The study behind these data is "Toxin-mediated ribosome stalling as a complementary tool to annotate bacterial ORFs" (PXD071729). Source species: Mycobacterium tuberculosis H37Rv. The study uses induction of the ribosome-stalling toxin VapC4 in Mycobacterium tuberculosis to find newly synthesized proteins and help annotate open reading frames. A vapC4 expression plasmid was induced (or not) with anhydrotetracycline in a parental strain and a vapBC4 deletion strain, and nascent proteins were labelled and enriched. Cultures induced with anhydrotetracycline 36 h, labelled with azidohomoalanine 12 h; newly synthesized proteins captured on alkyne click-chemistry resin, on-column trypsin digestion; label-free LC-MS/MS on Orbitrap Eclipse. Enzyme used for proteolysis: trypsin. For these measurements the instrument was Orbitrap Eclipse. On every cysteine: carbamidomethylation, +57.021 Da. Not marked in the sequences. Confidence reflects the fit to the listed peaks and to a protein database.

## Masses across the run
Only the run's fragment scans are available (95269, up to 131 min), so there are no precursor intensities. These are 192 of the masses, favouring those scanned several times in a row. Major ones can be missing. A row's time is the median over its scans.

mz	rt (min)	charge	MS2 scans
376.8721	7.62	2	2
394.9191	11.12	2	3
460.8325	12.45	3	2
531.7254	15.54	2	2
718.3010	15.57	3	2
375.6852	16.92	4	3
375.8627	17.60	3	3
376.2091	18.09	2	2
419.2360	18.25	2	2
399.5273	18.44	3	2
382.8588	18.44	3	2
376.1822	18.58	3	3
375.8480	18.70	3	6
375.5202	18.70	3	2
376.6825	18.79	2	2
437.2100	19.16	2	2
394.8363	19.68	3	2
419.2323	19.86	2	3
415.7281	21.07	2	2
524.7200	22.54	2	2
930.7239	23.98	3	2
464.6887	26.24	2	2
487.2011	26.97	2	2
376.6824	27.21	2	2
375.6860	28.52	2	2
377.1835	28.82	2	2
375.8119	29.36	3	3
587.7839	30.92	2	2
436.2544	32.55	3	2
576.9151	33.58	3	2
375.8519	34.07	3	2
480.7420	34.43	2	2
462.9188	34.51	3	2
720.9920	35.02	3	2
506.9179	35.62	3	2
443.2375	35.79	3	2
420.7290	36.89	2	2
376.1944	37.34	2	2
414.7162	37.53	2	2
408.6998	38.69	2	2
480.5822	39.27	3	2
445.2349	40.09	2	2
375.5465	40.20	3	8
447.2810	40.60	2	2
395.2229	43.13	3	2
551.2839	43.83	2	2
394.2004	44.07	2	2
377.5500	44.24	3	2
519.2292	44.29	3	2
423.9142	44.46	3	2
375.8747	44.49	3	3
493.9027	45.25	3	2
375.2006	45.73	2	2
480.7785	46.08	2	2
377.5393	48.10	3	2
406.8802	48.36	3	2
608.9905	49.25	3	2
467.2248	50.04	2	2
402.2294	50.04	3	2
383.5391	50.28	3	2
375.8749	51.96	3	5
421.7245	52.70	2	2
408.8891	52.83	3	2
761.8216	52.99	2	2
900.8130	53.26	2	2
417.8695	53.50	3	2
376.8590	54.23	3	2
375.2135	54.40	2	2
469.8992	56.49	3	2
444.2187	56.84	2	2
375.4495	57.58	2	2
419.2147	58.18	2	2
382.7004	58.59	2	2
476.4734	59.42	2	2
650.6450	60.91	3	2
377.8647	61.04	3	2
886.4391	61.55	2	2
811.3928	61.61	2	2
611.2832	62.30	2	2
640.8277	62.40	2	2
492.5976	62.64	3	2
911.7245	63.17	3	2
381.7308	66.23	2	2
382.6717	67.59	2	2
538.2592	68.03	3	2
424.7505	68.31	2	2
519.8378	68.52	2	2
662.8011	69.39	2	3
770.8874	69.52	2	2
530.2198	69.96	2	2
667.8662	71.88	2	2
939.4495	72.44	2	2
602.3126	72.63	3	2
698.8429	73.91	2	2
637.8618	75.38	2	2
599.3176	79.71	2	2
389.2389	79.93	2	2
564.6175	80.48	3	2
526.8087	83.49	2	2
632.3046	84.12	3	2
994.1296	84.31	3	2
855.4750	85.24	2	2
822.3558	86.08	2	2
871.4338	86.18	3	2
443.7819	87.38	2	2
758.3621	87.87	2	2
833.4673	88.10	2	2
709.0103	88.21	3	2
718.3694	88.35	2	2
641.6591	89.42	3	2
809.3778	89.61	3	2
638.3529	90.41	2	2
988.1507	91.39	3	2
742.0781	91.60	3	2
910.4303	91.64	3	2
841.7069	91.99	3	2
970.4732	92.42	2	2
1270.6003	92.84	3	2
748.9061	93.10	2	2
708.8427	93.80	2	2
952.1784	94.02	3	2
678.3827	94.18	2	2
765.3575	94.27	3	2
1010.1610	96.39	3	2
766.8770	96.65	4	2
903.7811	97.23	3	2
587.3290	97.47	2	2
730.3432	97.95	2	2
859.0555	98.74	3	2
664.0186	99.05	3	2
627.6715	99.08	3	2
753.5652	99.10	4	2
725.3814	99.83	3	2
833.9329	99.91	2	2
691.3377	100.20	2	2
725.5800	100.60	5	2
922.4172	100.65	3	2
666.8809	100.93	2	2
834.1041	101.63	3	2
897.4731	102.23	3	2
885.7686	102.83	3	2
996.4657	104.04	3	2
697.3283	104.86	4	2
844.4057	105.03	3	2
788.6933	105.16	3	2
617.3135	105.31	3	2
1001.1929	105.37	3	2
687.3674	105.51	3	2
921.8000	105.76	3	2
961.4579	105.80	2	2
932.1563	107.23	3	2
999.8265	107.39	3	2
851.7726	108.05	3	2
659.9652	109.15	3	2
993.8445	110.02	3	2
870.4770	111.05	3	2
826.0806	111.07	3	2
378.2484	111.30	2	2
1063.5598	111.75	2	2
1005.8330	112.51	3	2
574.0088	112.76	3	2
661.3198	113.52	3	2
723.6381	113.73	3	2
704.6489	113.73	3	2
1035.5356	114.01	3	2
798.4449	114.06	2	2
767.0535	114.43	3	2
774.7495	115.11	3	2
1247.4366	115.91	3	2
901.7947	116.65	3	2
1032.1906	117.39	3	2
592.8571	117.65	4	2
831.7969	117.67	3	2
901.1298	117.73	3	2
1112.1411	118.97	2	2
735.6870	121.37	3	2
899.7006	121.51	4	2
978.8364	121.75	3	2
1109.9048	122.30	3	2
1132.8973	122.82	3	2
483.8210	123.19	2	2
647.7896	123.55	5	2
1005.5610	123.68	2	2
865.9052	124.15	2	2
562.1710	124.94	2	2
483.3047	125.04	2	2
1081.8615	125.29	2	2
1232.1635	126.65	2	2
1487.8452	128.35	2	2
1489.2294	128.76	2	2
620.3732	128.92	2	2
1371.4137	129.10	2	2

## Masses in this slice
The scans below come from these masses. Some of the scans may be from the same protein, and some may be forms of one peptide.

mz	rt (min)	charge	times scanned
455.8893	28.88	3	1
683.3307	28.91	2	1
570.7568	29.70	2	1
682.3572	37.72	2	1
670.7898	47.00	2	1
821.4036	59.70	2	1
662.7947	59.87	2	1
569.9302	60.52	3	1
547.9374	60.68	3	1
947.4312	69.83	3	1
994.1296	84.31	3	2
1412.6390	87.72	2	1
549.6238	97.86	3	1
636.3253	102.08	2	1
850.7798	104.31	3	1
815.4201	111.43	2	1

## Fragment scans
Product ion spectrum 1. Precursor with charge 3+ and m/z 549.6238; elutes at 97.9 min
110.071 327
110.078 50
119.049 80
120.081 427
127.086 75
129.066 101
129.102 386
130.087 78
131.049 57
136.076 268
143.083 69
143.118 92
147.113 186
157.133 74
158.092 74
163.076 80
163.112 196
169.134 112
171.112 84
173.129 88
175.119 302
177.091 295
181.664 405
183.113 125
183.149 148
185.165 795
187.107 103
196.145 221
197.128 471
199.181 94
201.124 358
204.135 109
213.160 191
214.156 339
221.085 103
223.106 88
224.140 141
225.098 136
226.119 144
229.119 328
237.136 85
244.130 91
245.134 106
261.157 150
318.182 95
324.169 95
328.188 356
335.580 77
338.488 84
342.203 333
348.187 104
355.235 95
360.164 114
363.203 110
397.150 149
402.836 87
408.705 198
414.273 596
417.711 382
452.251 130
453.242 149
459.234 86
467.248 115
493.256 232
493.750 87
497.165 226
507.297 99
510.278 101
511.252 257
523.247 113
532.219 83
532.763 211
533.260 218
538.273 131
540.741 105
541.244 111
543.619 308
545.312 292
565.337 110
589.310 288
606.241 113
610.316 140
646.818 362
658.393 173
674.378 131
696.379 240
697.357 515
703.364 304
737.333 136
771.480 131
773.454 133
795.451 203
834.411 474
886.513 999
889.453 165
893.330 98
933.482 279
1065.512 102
Call: QLLDLMVHSVYSNK, 99%
Protein: Chaperone protein HtpG (htpG, P9WMJ7)
Marked peaks: y1 147.113, y2 261.157, y3 348.187, y4 511.252, y5 610.316, y6 697.357, y7 834.411, y7 2+ 417.711, y8 933.482, y8 2+ 467.248, y9 2+ 532.763, y10 2+ 589.310, y11 2+ 646.818, y12 2+ 703.364, b3 355.235, y1-H2O 129.102, y1-NH3 130.087, y2-NH3 244.130, y7-H2O 2+ 408.705, b2-H2O 224.140, b4-H2O 452.251, b4-NH3 453.242, b5-H2O 565.337, b6-H2O 696.379, b7-H2O 795.451, b9-H2O 2+ 510.278, a2 214.156, parent-H2O 3+ 543.619, int(VHS) 324.169, int(LLD) 342.203, immonium H 110.071, immonium Y 136.076, y9 2+ M+1 533.260
Apparently also in the isolation window: VIDLIMPIGK/2 at m/z 549.83, with y2 204.135, b2 213.160, b3 328.188, y4 414.273, y5 545.312, y6 658.393, y7 771.480, y8 886.513

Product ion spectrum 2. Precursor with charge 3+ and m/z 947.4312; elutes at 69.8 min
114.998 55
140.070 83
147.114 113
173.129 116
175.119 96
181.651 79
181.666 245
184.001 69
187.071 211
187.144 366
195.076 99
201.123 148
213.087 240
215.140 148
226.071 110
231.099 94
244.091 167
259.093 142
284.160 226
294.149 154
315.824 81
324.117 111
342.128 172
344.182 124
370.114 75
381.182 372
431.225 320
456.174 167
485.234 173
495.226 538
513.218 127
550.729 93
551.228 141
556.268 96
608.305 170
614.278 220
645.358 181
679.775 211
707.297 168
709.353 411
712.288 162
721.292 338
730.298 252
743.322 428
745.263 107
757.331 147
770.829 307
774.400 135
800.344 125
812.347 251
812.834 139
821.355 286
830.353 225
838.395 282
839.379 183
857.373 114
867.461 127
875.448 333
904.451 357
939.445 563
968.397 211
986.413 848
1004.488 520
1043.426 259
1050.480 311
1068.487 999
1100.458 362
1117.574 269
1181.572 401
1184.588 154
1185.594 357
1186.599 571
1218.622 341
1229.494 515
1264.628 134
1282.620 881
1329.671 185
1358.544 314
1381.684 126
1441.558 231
Call: TPASQEEGGEGGEETVTIETETLNSM[+15.9949]K, 50% or PTASQEEGGEGGEETVTIETETLNSM[+15.9949]K, 40%
The peaks leave doubt about the order of one residue pair.
Protein: Chaperone protein HtpG (htpG, P9WMJ7), if the peptide is right
Marked peaks for the leading candidate: y1 147.114, y2 294.149, y3 381.182, y4 495.226, y5 608.305, y6 709.353, y7 838.395, y8 939.445, y9 1068.487, y10 1181.572, y11 1282.620, y12 1381.684, b5 485.234, b6 614.278, b7 743.322, b8 800.344, b9 857.373, b10 986.413, b11 1043.426, b12 1100.458, b13 1229.494, b14 1358.544, y4-CH4SO 431.225, y6-CH4SO 645.358, y7-CH4SO 774.400, y7-NH3 821.355, y8-CH4SO 875.448, y9-CH4SO 1004.488, y9-H2O 1050.480, y10-CH4SO 1117.574, y11-CH4SO 1218.622, y11-H2O 1264.628, b10-H2O 968.397, b15-H2O 1441.558, int(TV-CO) 173.129, int(EG) 187.071, int(TI-CO) 187.144, int(TV) 201.123, int(ET-H2O) 213.087, int(TI) 215.140, int(ET) 231.099, int(EGG) 244.091, int(EE) 259.093, int(TIE) 344.182

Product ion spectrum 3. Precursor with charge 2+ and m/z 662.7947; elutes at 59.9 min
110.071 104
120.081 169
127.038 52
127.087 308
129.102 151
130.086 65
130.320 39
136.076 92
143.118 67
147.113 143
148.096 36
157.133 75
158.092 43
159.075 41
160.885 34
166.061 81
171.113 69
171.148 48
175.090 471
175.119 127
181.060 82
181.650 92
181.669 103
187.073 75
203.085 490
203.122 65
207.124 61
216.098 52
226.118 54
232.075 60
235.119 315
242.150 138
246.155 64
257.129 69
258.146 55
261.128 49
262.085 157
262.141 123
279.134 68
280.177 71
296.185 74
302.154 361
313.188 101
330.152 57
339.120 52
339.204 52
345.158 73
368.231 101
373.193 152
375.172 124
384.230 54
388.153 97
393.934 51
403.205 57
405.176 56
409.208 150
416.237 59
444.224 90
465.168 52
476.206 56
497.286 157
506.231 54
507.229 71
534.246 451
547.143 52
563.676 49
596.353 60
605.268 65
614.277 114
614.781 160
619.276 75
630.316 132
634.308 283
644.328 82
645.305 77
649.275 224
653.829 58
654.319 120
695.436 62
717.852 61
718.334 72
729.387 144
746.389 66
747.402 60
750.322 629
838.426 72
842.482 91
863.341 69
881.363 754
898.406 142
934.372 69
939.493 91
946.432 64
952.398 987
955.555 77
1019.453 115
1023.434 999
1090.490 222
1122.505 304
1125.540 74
Call: AMVAAMTDMNNR, 99%
Protein: Carboxylesterase/lipase Culp6 (cut6, O53581)
Marked peaks: y1 175.119, y3 403.205, y4 534.246, y5 649.275, y6 750.322, y7 881.363, y8 952.398, y9 1023.434, y10 1122.505, b2 203.085, b3 302.154, b4 373.193, b5 444.224, y1-NH3 158.092, y7-H2O 863.341, a2 175.090, a5 416.237, int(VA-CO) 143.118, int(VA) 171.113, int(VAA) 242.150, int(AAMT) 375.172

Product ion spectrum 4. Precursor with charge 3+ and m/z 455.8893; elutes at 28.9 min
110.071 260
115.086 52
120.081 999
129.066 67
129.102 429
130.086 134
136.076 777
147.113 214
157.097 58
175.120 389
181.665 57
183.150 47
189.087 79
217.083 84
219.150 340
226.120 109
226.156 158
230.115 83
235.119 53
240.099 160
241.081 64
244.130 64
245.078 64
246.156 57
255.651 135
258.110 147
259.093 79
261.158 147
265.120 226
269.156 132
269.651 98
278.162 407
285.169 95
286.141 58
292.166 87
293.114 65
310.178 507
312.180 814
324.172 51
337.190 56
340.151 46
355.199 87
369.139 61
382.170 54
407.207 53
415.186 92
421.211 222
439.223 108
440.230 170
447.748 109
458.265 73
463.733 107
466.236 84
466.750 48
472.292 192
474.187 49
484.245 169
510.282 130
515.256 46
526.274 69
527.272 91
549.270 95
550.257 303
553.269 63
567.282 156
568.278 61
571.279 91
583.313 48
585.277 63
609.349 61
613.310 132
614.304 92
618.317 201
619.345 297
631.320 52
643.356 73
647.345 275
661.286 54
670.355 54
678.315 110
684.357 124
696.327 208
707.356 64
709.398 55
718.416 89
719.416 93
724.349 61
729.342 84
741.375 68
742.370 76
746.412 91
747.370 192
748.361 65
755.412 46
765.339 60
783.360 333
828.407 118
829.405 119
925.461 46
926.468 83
Call: PKEEVSEQEYK, 99%
Protein: Chaperone protein HtpG (htpG, P9WMJ7)
Marked peaks: y1 147.113, y2 310.178, y3 439.223, y4 567.282, y5 696.327, y6 783.360, b2 226.156, b3 355.199, b4 484.245, b5 583.313, b5 2+ 292.166, b6 670.355, y1-H2O 129.102, y1-NH3 130.086, y3-H2O 421.211, y4-H2O 549.270, y4-NH3 550.257, y5-H2O 678.315, y5-NH3 2+ 340.151, y6-H2O 765.339, b3-H2O 337.190, b4-H2O 466.236, int(SEQE) 474.187, immonium Y 136.076

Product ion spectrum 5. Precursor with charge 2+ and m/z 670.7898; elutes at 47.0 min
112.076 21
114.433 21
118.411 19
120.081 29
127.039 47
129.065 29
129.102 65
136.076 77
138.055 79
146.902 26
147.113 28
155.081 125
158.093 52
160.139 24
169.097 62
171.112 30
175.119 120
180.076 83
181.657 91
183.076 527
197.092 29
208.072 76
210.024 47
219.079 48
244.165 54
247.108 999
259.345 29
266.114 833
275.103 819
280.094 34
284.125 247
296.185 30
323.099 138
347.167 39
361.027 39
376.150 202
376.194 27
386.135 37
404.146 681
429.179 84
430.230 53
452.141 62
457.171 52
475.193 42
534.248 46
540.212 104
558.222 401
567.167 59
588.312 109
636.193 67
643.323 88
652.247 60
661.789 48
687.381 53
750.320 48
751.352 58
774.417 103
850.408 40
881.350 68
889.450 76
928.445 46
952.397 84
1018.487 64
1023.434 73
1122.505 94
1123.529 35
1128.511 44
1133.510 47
Against scan 3, this peptide measures about 15.99 Da heavier. Shared peaks include scan 3's y1, y4, y6, y8, y9 and y10. Shifted by that mass: that scan's b2 to 219.079.
Call: AM[+15.9949]VAAMTDMNNR, 90%
Protein: Carboxylesterase/lipase Culp6 (cut6, O53581)
Marked peaks: y1 175.119, y4 534.248, y6 750.320, y8 952.397, y9 1023.434, y10 1122.505, b2 219.079, y1-NH3 158.093, b2-CH4SO 155.081, parent-H2O 2+ 661.789

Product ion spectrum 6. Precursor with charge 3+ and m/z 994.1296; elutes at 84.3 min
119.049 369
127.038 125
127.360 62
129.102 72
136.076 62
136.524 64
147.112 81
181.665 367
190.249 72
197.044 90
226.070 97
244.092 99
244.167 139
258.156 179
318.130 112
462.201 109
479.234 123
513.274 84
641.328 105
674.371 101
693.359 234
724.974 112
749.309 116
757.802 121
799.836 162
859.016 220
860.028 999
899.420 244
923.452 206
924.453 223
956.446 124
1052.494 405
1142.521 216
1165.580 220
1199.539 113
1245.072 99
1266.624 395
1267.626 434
Call: RTPASQEEGGEGGEETVTIETETLNSMK, 99%
Protein: Chaperone protein HtpG (htpG, P9WMJ7)
Marked peaks: y1 147.112, y4 479.234, y6 693.359, y8 923.452, y9 1052.494, y10 1165.580, y11 1266.624, b2 258.156, b5 513.274, b6 641.328, b8 899.420, b9 956.446, b11 1142.521, b12 1199.539, y1-H2O 129.102, y4-NH3 462.201, b15-NH3 2+ 749.309, b16-NH3 2+ 799.836, int(EGG) 244.092, y8 M+1 924.453, y11 M+1 1267.626

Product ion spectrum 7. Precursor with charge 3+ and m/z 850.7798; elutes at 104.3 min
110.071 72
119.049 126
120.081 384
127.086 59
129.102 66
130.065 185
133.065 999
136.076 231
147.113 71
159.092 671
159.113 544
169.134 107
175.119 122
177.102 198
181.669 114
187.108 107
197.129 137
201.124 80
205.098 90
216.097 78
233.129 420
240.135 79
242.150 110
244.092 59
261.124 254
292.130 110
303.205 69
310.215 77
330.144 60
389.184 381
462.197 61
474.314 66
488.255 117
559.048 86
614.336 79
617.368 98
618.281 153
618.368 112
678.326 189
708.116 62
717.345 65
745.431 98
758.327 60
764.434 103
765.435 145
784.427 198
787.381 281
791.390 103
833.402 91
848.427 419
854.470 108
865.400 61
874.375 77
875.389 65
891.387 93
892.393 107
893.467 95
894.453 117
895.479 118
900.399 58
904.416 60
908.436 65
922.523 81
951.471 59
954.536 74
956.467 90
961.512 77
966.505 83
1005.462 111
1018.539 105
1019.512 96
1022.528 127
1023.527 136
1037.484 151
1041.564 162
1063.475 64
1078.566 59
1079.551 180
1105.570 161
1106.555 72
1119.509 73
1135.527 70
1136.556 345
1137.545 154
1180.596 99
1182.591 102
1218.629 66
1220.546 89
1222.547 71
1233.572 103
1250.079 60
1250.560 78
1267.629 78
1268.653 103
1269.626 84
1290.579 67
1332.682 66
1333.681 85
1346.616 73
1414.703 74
Call: GEGAEITLHEVPVLSGLGLTM[+15.9949]TGPR, 90%
Protein: Carboxylesterase/lipase Culp6 (cut6, O53581)
Marked peaks: y1 175.119, y6 678.326, y8 848.427, y9 961.512, y10 1018.539, y11 1105.570, y12 1218.629, b3 244.092, b9 908.436, b10 1037.484, b11 1136.556, b13 1332.682, y8-CH4SO 784.427, y10-CH4SO 954.536, y11-CH4SO 1041.564, a3 216.097, immonium H 110.071, b13 M+1 1333.681

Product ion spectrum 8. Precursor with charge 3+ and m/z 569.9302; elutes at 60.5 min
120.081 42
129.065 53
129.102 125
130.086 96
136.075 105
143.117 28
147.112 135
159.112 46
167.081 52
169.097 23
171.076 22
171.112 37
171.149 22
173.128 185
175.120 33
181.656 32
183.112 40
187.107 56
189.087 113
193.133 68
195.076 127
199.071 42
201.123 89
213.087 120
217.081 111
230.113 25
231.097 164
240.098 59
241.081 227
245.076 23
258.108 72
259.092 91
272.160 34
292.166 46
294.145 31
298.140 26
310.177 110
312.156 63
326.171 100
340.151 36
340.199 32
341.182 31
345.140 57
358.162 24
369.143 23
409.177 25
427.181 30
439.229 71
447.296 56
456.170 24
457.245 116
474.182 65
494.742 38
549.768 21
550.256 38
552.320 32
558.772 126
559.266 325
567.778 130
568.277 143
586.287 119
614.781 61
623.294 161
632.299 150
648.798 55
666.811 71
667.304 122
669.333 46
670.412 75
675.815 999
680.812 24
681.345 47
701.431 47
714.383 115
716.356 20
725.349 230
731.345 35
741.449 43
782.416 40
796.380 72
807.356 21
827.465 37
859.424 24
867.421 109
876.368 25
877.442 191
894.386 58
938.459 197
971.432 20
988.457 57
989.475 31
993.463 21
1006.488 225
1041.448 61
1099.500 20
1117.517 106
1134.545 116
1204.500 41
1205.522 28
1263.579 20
Call: EEVSEQEYKEFYK, 99%
Protein: Chaperone protein HtpG (htpG, P9WMJ7)
Marked peaks: y1 147.112, y2 310.177, y3 457.245, y4 586.287, y5 714.383, y6 877.442, y6 2+ 439.229, y7 1006.488, y8 1134.545, y8 2+ 567.778, y9 1263.579, y9 2+ 632.299, y10 2+ 675.815, y11 2+ 725.349, b2 259.092, b3 358.162, y1-H2O 129.102, y1-NH3 130.086, y2-H2O 292.166, y4-H2O 568.277, y7-H2O 2+ 494.742, y8-NH3 1117.517, y8-H2O 2+ 558.772, y8-NH3 2+ 559.266, y9-H2O 2+ 623.294, y10-H2O 2+ 666.811, y10-NH3 2+ 667.304, b2-H2O 241.081, b3-H2O 340.151, b4-H2O 427.181, a2 231.097, int(VS-CO) 159.112, int(VS-H2O) 169.097, int(VS) 187.107, int(SE-CO) 189.087, int(SE-H2O) 199.071, int(SE) 217.081, int(EQ-CO) 230.113, int(EQ-H2O) 240.098, int(EQ) 258.108, int(SEQ) 345.140, int(SEQE) 474.182, immonium F 120.081, immonium Y 136.075

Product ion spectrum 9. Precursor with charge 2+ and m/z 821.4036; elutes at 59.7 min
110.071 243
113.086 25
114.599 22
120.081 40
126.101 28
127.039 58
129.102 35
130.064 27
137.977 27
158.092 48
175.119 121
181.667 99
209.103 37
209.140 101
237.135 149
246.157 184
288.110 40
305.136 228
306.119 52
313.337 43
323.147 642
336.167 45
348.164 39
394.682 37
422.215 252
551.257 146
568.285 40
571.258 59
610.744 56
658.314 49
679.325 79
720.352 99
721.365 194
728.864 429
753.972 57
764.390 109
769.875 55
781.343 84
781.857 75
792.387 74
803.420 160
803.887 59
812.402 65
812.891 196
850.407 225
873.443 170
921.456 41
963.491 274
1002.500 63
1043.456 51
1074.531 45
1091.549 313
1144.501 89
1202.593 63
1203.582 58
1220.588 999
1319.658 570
Call: NAHVEQLEFQAEAR, 99%
Protein: Chaperone protein HtpG (htpG, P9WMJ7)
Marked peaks: y1 175.119, y2 246.157, y6 721.365, y7 850.407, y8 963.491, y9 1091.549, y10 1220.588, y11 1319.658, y12 2+ 728.864, y13 2+ 764.390, b3 323.147, b4 422.215, b5 551.257, y9-NH3 1074.531, y10-H2O 1202.593, y12-NH3 2+ 720.352, b3-H2O 305.136, b3-NH3 306.119, a2 158.092, parent-H2O 2+ 812.402, parent-NH3 2+ 812.891, int(AH) 209.103, int(HV-CO) 209.140, int(HV) 237.135, immonium H 110.071, immonium F 120.081

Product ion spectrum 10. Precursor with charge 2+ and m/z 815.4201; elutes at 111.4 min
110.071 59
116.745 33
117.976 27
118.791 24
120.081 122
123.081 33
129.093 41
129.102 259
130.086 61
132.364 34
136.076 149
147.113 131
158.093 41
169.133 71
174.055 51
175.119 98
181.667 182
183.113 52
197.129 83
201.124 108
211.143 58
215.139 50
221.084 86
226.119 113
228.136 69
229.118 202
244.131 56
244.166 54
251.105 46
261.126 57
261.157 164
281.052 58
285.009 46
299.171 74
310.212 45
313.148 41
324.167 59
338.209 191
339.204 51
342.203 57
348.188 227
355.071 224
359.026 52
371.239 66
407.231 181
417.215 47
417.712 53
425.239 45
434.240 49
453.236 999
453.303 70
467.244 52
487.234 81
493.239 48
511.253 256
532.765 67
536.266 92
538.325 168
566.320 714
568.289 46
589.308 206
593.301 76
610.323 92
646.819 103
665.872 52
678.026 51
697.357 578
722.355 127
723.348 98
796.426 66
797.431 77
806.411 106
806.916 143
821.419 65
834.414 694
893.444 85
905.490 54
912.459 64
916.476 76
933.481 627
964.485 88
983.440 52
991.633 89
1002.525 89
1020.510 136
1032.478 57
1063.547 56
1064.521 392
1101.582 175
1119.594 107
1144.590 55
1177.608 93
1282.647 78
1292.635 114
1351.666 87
Against scan 1, the neutral mass is about 17.02 Da lighter. The peaks in common include scan 1's y3, y4, y5, y7, y7 2+, y9 2+, y10 2+ and y11 2+. Moved by the same mass: scan 1's b3 to 338.209.
Call: [-17.0265]-QLLDLMVHSVYSNK, 99%
Protein: Chaperone protein HtpG (htpG, P9WMJ7)
Marked peaks: y1 147.113, y2 261.157, y3 348.188, y4 511.253, y5 610.323, y7 834.414, y7 2+ 417.712, y9 1064.521, y9 2+ 532.765, y10 1177.608, y10 2+ 589.308, y11 1292.635, y11 2+ 646.819, b3 338.209, b4 453.236, b5 566.320, b6 697.357, b7 796.426, b8 933.481, b8 2+ 467.244, b10 1119.594, b11 1282.647, y1-H2O 129.102, y1-NH3 130.086, y2-NH3 244.131, y4-H2O 493.239, y5-NH3 593.301, b10-H2O 1101.582, b12-H2O 1351.666, a2 197.129, a3 310.212, a4 425.239, a5 538.325, a8 905.490, parent-H2O 2+ 806.411, parent-NH3 2+ 806.916, int(LD-CO) 201.124, int(LD) 229.118, int(YS) 251.105, int(VHS) 324.167, int(LLD) 342.203, int(HSVY) 487.234, immonium H 110.071, immonium Y 136.076
Apparently also in the isolation window: GGIAYPYVLDVSDAEAVEAFAER/3 at m/z 814.73, with y1 175.119, b3 228.136, b4 299.171, b7 722.355, b8 821.419

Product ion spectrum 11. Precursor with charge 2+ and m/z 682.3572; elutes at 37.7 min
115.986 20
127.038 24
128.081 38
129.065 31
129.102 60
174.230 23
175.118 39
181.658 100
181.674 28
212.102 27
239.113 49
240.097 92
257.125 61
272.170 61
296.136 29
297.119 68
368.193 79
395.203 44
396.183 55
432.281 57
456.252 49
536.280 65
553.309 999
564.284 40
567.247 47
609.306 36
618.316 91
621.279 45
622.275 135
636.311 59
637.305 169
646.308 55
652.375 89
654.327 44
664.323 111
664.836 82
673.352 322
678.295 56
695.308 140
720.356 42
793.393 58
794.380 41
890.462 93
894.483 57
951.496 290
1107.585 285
Call: QQGVGNQVPPSPR, 99%
Protein: Carboxylesterase/lipase Culp6 (cut6, O53581)
Marked peaks: y1 175.118, y2 272.170, y4 456.252, y5 553.309, y6 652.375, y8 894.483, y9 951.496, y11 1107.585, y12 2+ 618.316, b2 257.125, y5-NH3 536.280, b2-H2O 239.113, b2-NH3 240.097, b3-H2O 296.136, b3-NH3 297.119, b4-H2O 395.203, b4-NH3 396.183, b6-NH3 567.247, b7-NH3 695.308, b8-H2O 793.393, b8-NH3 794.380, parent-H2O 2+ 673.352

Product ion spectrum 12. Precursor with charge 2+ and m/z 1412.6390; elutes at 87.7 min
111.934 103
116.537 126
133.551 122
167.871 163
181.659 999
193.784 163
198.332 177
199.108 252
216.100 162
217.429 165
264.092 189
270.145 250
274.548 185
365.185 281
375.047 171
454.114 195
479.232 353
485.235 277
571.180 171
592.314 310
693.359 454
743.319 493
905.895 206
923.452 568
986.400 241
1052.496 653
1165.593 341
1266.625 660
Relative to scan 6, this peptide measures about 156.10 Da lighter. Recurring here: that scan's y4, y6, y8, y9, y10 and y11. Moved by the same mass: scan 6's b6 to 485.235 (b5 here), b8 to 743.319 (b7 here), b11 to 986.400 (b10 here).
Call: TPASQEEGGEGGEETVTIETETLNSMK, 99%
Protein: Chaperone protein HtpG (htpG, P9WMJ7)
Marked peaks: y3 365.185, y4 479.232, y5 592.314, y6 693.359, y8 923.452, y9 1052.496, y10 1165.593, y11 1266.625, b2 199.108, b3 270.145, b5 485.235, b7 743.319, b10 986.400, int(SQ) 216.100

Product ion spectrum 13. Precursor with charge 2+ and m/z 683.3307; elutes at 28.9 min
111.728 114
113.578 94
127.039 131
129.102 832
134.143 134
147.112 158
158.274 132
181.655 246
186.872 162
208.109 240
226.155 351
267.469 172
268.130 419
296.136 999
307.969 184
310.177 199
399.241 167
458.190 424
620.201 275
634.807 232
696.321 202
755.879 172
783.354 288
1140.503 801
Same neutral mass as scan 4, in a different charge state and at about the same time. The peaks in common include that scan's b2, y1, y2, y5 and y6.
Call: PKEEVSEQEYK, 99%
Protein: Chaperone protein HtpG (htpG, P9WMJ7)
Marked peaks: y1 147.112, y2 310.177, y5 696.321, y6 783.354, y9 1140.503, y10 2+ 634.807, b2 226.155, y1-H2O 129.102

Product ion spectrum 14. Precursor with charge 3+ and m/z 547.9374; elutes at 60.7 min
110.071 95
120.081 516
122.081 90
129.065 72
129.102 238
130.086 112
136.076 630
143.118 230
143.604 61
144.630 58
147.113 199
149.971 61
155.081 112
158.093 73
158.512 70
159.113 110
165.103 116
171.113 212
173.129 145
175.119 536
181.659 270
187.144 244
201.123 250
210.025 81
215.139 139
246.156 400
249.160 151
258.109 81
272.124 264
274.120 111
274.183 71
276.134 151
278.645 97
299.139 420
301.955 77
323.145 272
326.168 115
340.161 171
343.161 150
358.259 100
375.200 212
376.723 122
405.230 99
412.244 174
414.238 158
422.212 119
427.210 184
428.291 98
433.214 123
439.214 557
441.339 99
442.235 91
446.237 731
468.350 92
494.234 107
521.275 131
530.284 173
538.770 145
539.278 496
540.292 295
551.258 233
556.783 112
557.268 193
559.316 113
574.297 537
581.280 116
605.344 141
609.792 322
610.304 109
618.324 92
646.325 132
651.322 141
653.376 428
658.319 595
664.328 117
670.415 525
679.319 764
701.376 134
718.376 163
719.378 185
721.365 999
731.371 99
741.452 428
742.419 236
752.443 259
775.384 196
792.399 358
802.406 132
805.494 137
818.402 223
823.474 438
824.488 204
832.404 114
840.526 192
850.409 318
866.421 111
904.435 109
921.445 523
The same neutral mass as scan 9, at another charge. The peaks in common include scan 9's b3, b4, b5, y1, y2, y6 and y7.
Call: NAHVEQLEFQAEAR, 99%
Protein: Chaperone protein HtpG (htpG, P9WMJ7)
Marked peaks: y1 175.119, y2 246.156, y3 375.200, y4 446.237, y5 574.297, y6 721.365, y7 850.409, b3 323.145, b4 422.212, b5 551.258, b5 2+ 276.134, b6 679.319, b6 2+ 340.161, b7 792.399, b8 921.445, y5-NH3 557.268, y5-H2O 2+ 278.645, y7-H2O 832.404, y11-H2O 2+ 651.322, b7-NH3 775.384, a2 158.093, int(HVEQ) 494.234, immonium H 110.071, immonium F 120.081
Apparently also in the isolation window: DGVAVILHDR/2 at m/z 547.80, with b3 272.124, b4 343.161, y4 540.292, y5 653.376, y6 752.443

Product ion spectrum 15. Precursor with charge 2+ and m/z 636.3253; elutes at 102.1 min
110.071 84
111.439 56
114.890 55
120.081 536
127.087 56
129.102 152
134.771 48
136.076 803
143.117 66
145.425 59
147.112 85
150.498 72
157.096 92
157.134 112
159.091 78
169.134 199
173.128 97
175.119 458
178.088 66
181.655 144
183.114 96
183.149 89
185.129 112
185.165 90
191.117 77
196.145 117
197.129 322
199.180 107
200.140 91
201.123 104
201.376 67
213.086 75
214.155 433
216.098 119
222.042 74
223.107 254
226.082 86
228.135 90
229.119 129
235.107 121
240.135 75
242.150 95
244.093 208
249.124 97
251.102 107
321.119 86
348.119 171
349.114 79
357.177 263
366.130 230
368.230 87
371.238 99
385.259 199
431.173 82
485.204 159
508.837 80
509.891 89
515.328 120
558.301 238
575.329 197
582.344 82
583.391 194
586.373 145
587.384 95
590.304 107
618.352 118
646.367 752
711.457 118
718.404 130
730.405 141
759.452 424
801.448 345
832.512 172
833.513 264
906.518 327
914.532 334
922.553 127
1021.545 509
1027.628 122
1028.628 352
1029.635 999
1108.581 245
Call: YSDFIAW[+3.9949]PIR, 90%
Protein: Chaperone protein HtpG (htpG, P9WMJ7)
Marked peaks: y1 175.119, y3 385.259, y4 575.329, y5 646.367, y6 759.452, y7 906.518, y8 1021.545, y9 1108.581, b2 251.102, b3 366.130, y3-NH3 368.230, y4-NH3 558.301, b3-H2O 348.119, a2 223.107, immonium F 120.081, immonium Y 136.076, immonium W 159.091

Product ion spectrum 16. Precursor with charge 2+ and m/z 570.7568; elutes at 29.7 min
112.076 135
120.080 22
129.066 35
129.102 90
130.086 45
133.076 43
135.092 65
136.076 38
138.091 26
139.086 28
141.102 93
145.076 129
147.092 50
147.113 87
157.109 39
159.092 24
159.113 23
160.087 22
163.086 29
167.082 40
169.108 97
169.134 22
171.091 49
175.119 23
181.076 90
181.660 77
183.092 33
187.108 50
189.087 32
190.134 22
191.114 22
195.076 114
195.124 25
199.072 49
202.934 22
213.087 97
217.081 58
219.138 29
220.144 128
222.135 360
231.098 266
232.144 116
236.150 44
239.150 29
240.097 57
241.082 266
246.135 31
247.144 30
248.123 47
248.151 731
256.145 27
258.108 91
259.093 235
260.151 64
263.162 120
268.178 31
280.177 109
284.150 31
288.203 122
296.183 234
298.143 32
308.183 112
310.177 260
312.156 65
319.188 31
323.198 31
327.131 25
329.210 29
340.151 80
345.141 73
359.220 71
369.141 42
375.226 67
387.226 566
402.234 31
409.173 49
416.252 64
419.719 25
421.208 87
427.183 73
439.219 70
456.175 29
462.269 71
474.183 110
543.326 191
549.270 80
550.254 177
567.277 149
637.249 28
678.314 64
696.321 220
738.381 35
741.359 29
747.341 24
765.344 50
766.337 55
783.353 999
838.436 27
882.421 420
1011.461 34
Compared with scan 4, this peptide measures about 225.15 Da lighter. Recurring here: scan 4's y1, y2, y3, y4, y5 and y6. Moved by the same mass: that scan's b4 to 259.093 (b2 here).
Call: EEVSEQEYK, 99%
Protein: Chaperone protein HtpG (htpG, P9WMJ7)
Marked peaks: y1 147.113, y2 310.177, y3 439.219, y4 567.277, y5 696.321, y6 783.353, y7 882.421, y8 1011.461, b2 259.093, y1-H2O 129.102, y1-NH3 130.086, y3-H2O 421.208, y4-H2O 549.270, y4-NH3 550.254, y5-H2O 678.314, y6-H2O 765.344, b2-H2O 241.082, b3-H2O 340.151, b4-H2O 427.183, a2 231.098, int(SEQ-H2O) 327.131, int(SEQ) 345.141, int(SEQE) 474.183, immonium Y 136.076

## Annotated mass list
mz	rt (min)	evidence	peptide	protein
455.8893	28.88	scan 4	PKEEVSEQEYK	htpG
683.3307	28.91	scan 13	PKEEVSEQEYK	htpG
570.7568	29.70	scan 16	EEVSEQEYK	htpG
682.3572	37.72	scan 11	QQGVGNQVPPSPR	cut6
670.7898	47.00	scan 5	AM[+15.9949]VAAMTDMNNR	cut6
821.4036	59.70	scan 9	NAHVEQLEFQAEAR	htpG
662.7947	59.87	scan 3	AMVAAMTDMNNR	cut6
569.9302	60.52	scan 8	EEVSEQEYKEFYK	htpG
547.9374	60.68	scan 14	NAHVEQLEFQAEAR	htpG
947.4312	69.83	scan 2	TPASQEEGGEGGEETVTIETETLNSM[+15.9949]K (only a guess)	htpG, if the peptide is right
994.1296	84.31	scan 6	RTPASQEEGGEGGEETVTIETETLNSMK	htpG
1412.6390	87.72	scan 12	TPASQEEGGEGGEETVTIETETLNSMK	htpG
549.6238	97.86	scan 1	QLLDLMVHSVYSNK	htpG
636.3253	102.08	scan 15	YSDFIAW[+3.9949]PIR	htpG
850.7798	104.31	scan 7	GEGAEITLHEVPVLSGLGLTM[+15.9949]TGPR	cut6
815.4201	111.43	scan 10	[-17.0265]-QLLDLMVHSVYSNK	htpG

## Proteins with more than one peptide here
- Scans 1, 4, 6, 8, 9, 10, 12, 13, 14, 15 and 16: 8 peptides of Chaperone protein HtpG (htpG, P9WMJ7). These scans cover residues 2-29, 206-215, 221-248 and 254-268 of its 647 residues. Scan 2 may belong here too.
- Scans 3, 5, 7 and 11: 3 peptides of Carboxylesterase/lipase Culp6 (cut6, O53581). These scans cover residues 152-163 and 212-249 of its 336 residues.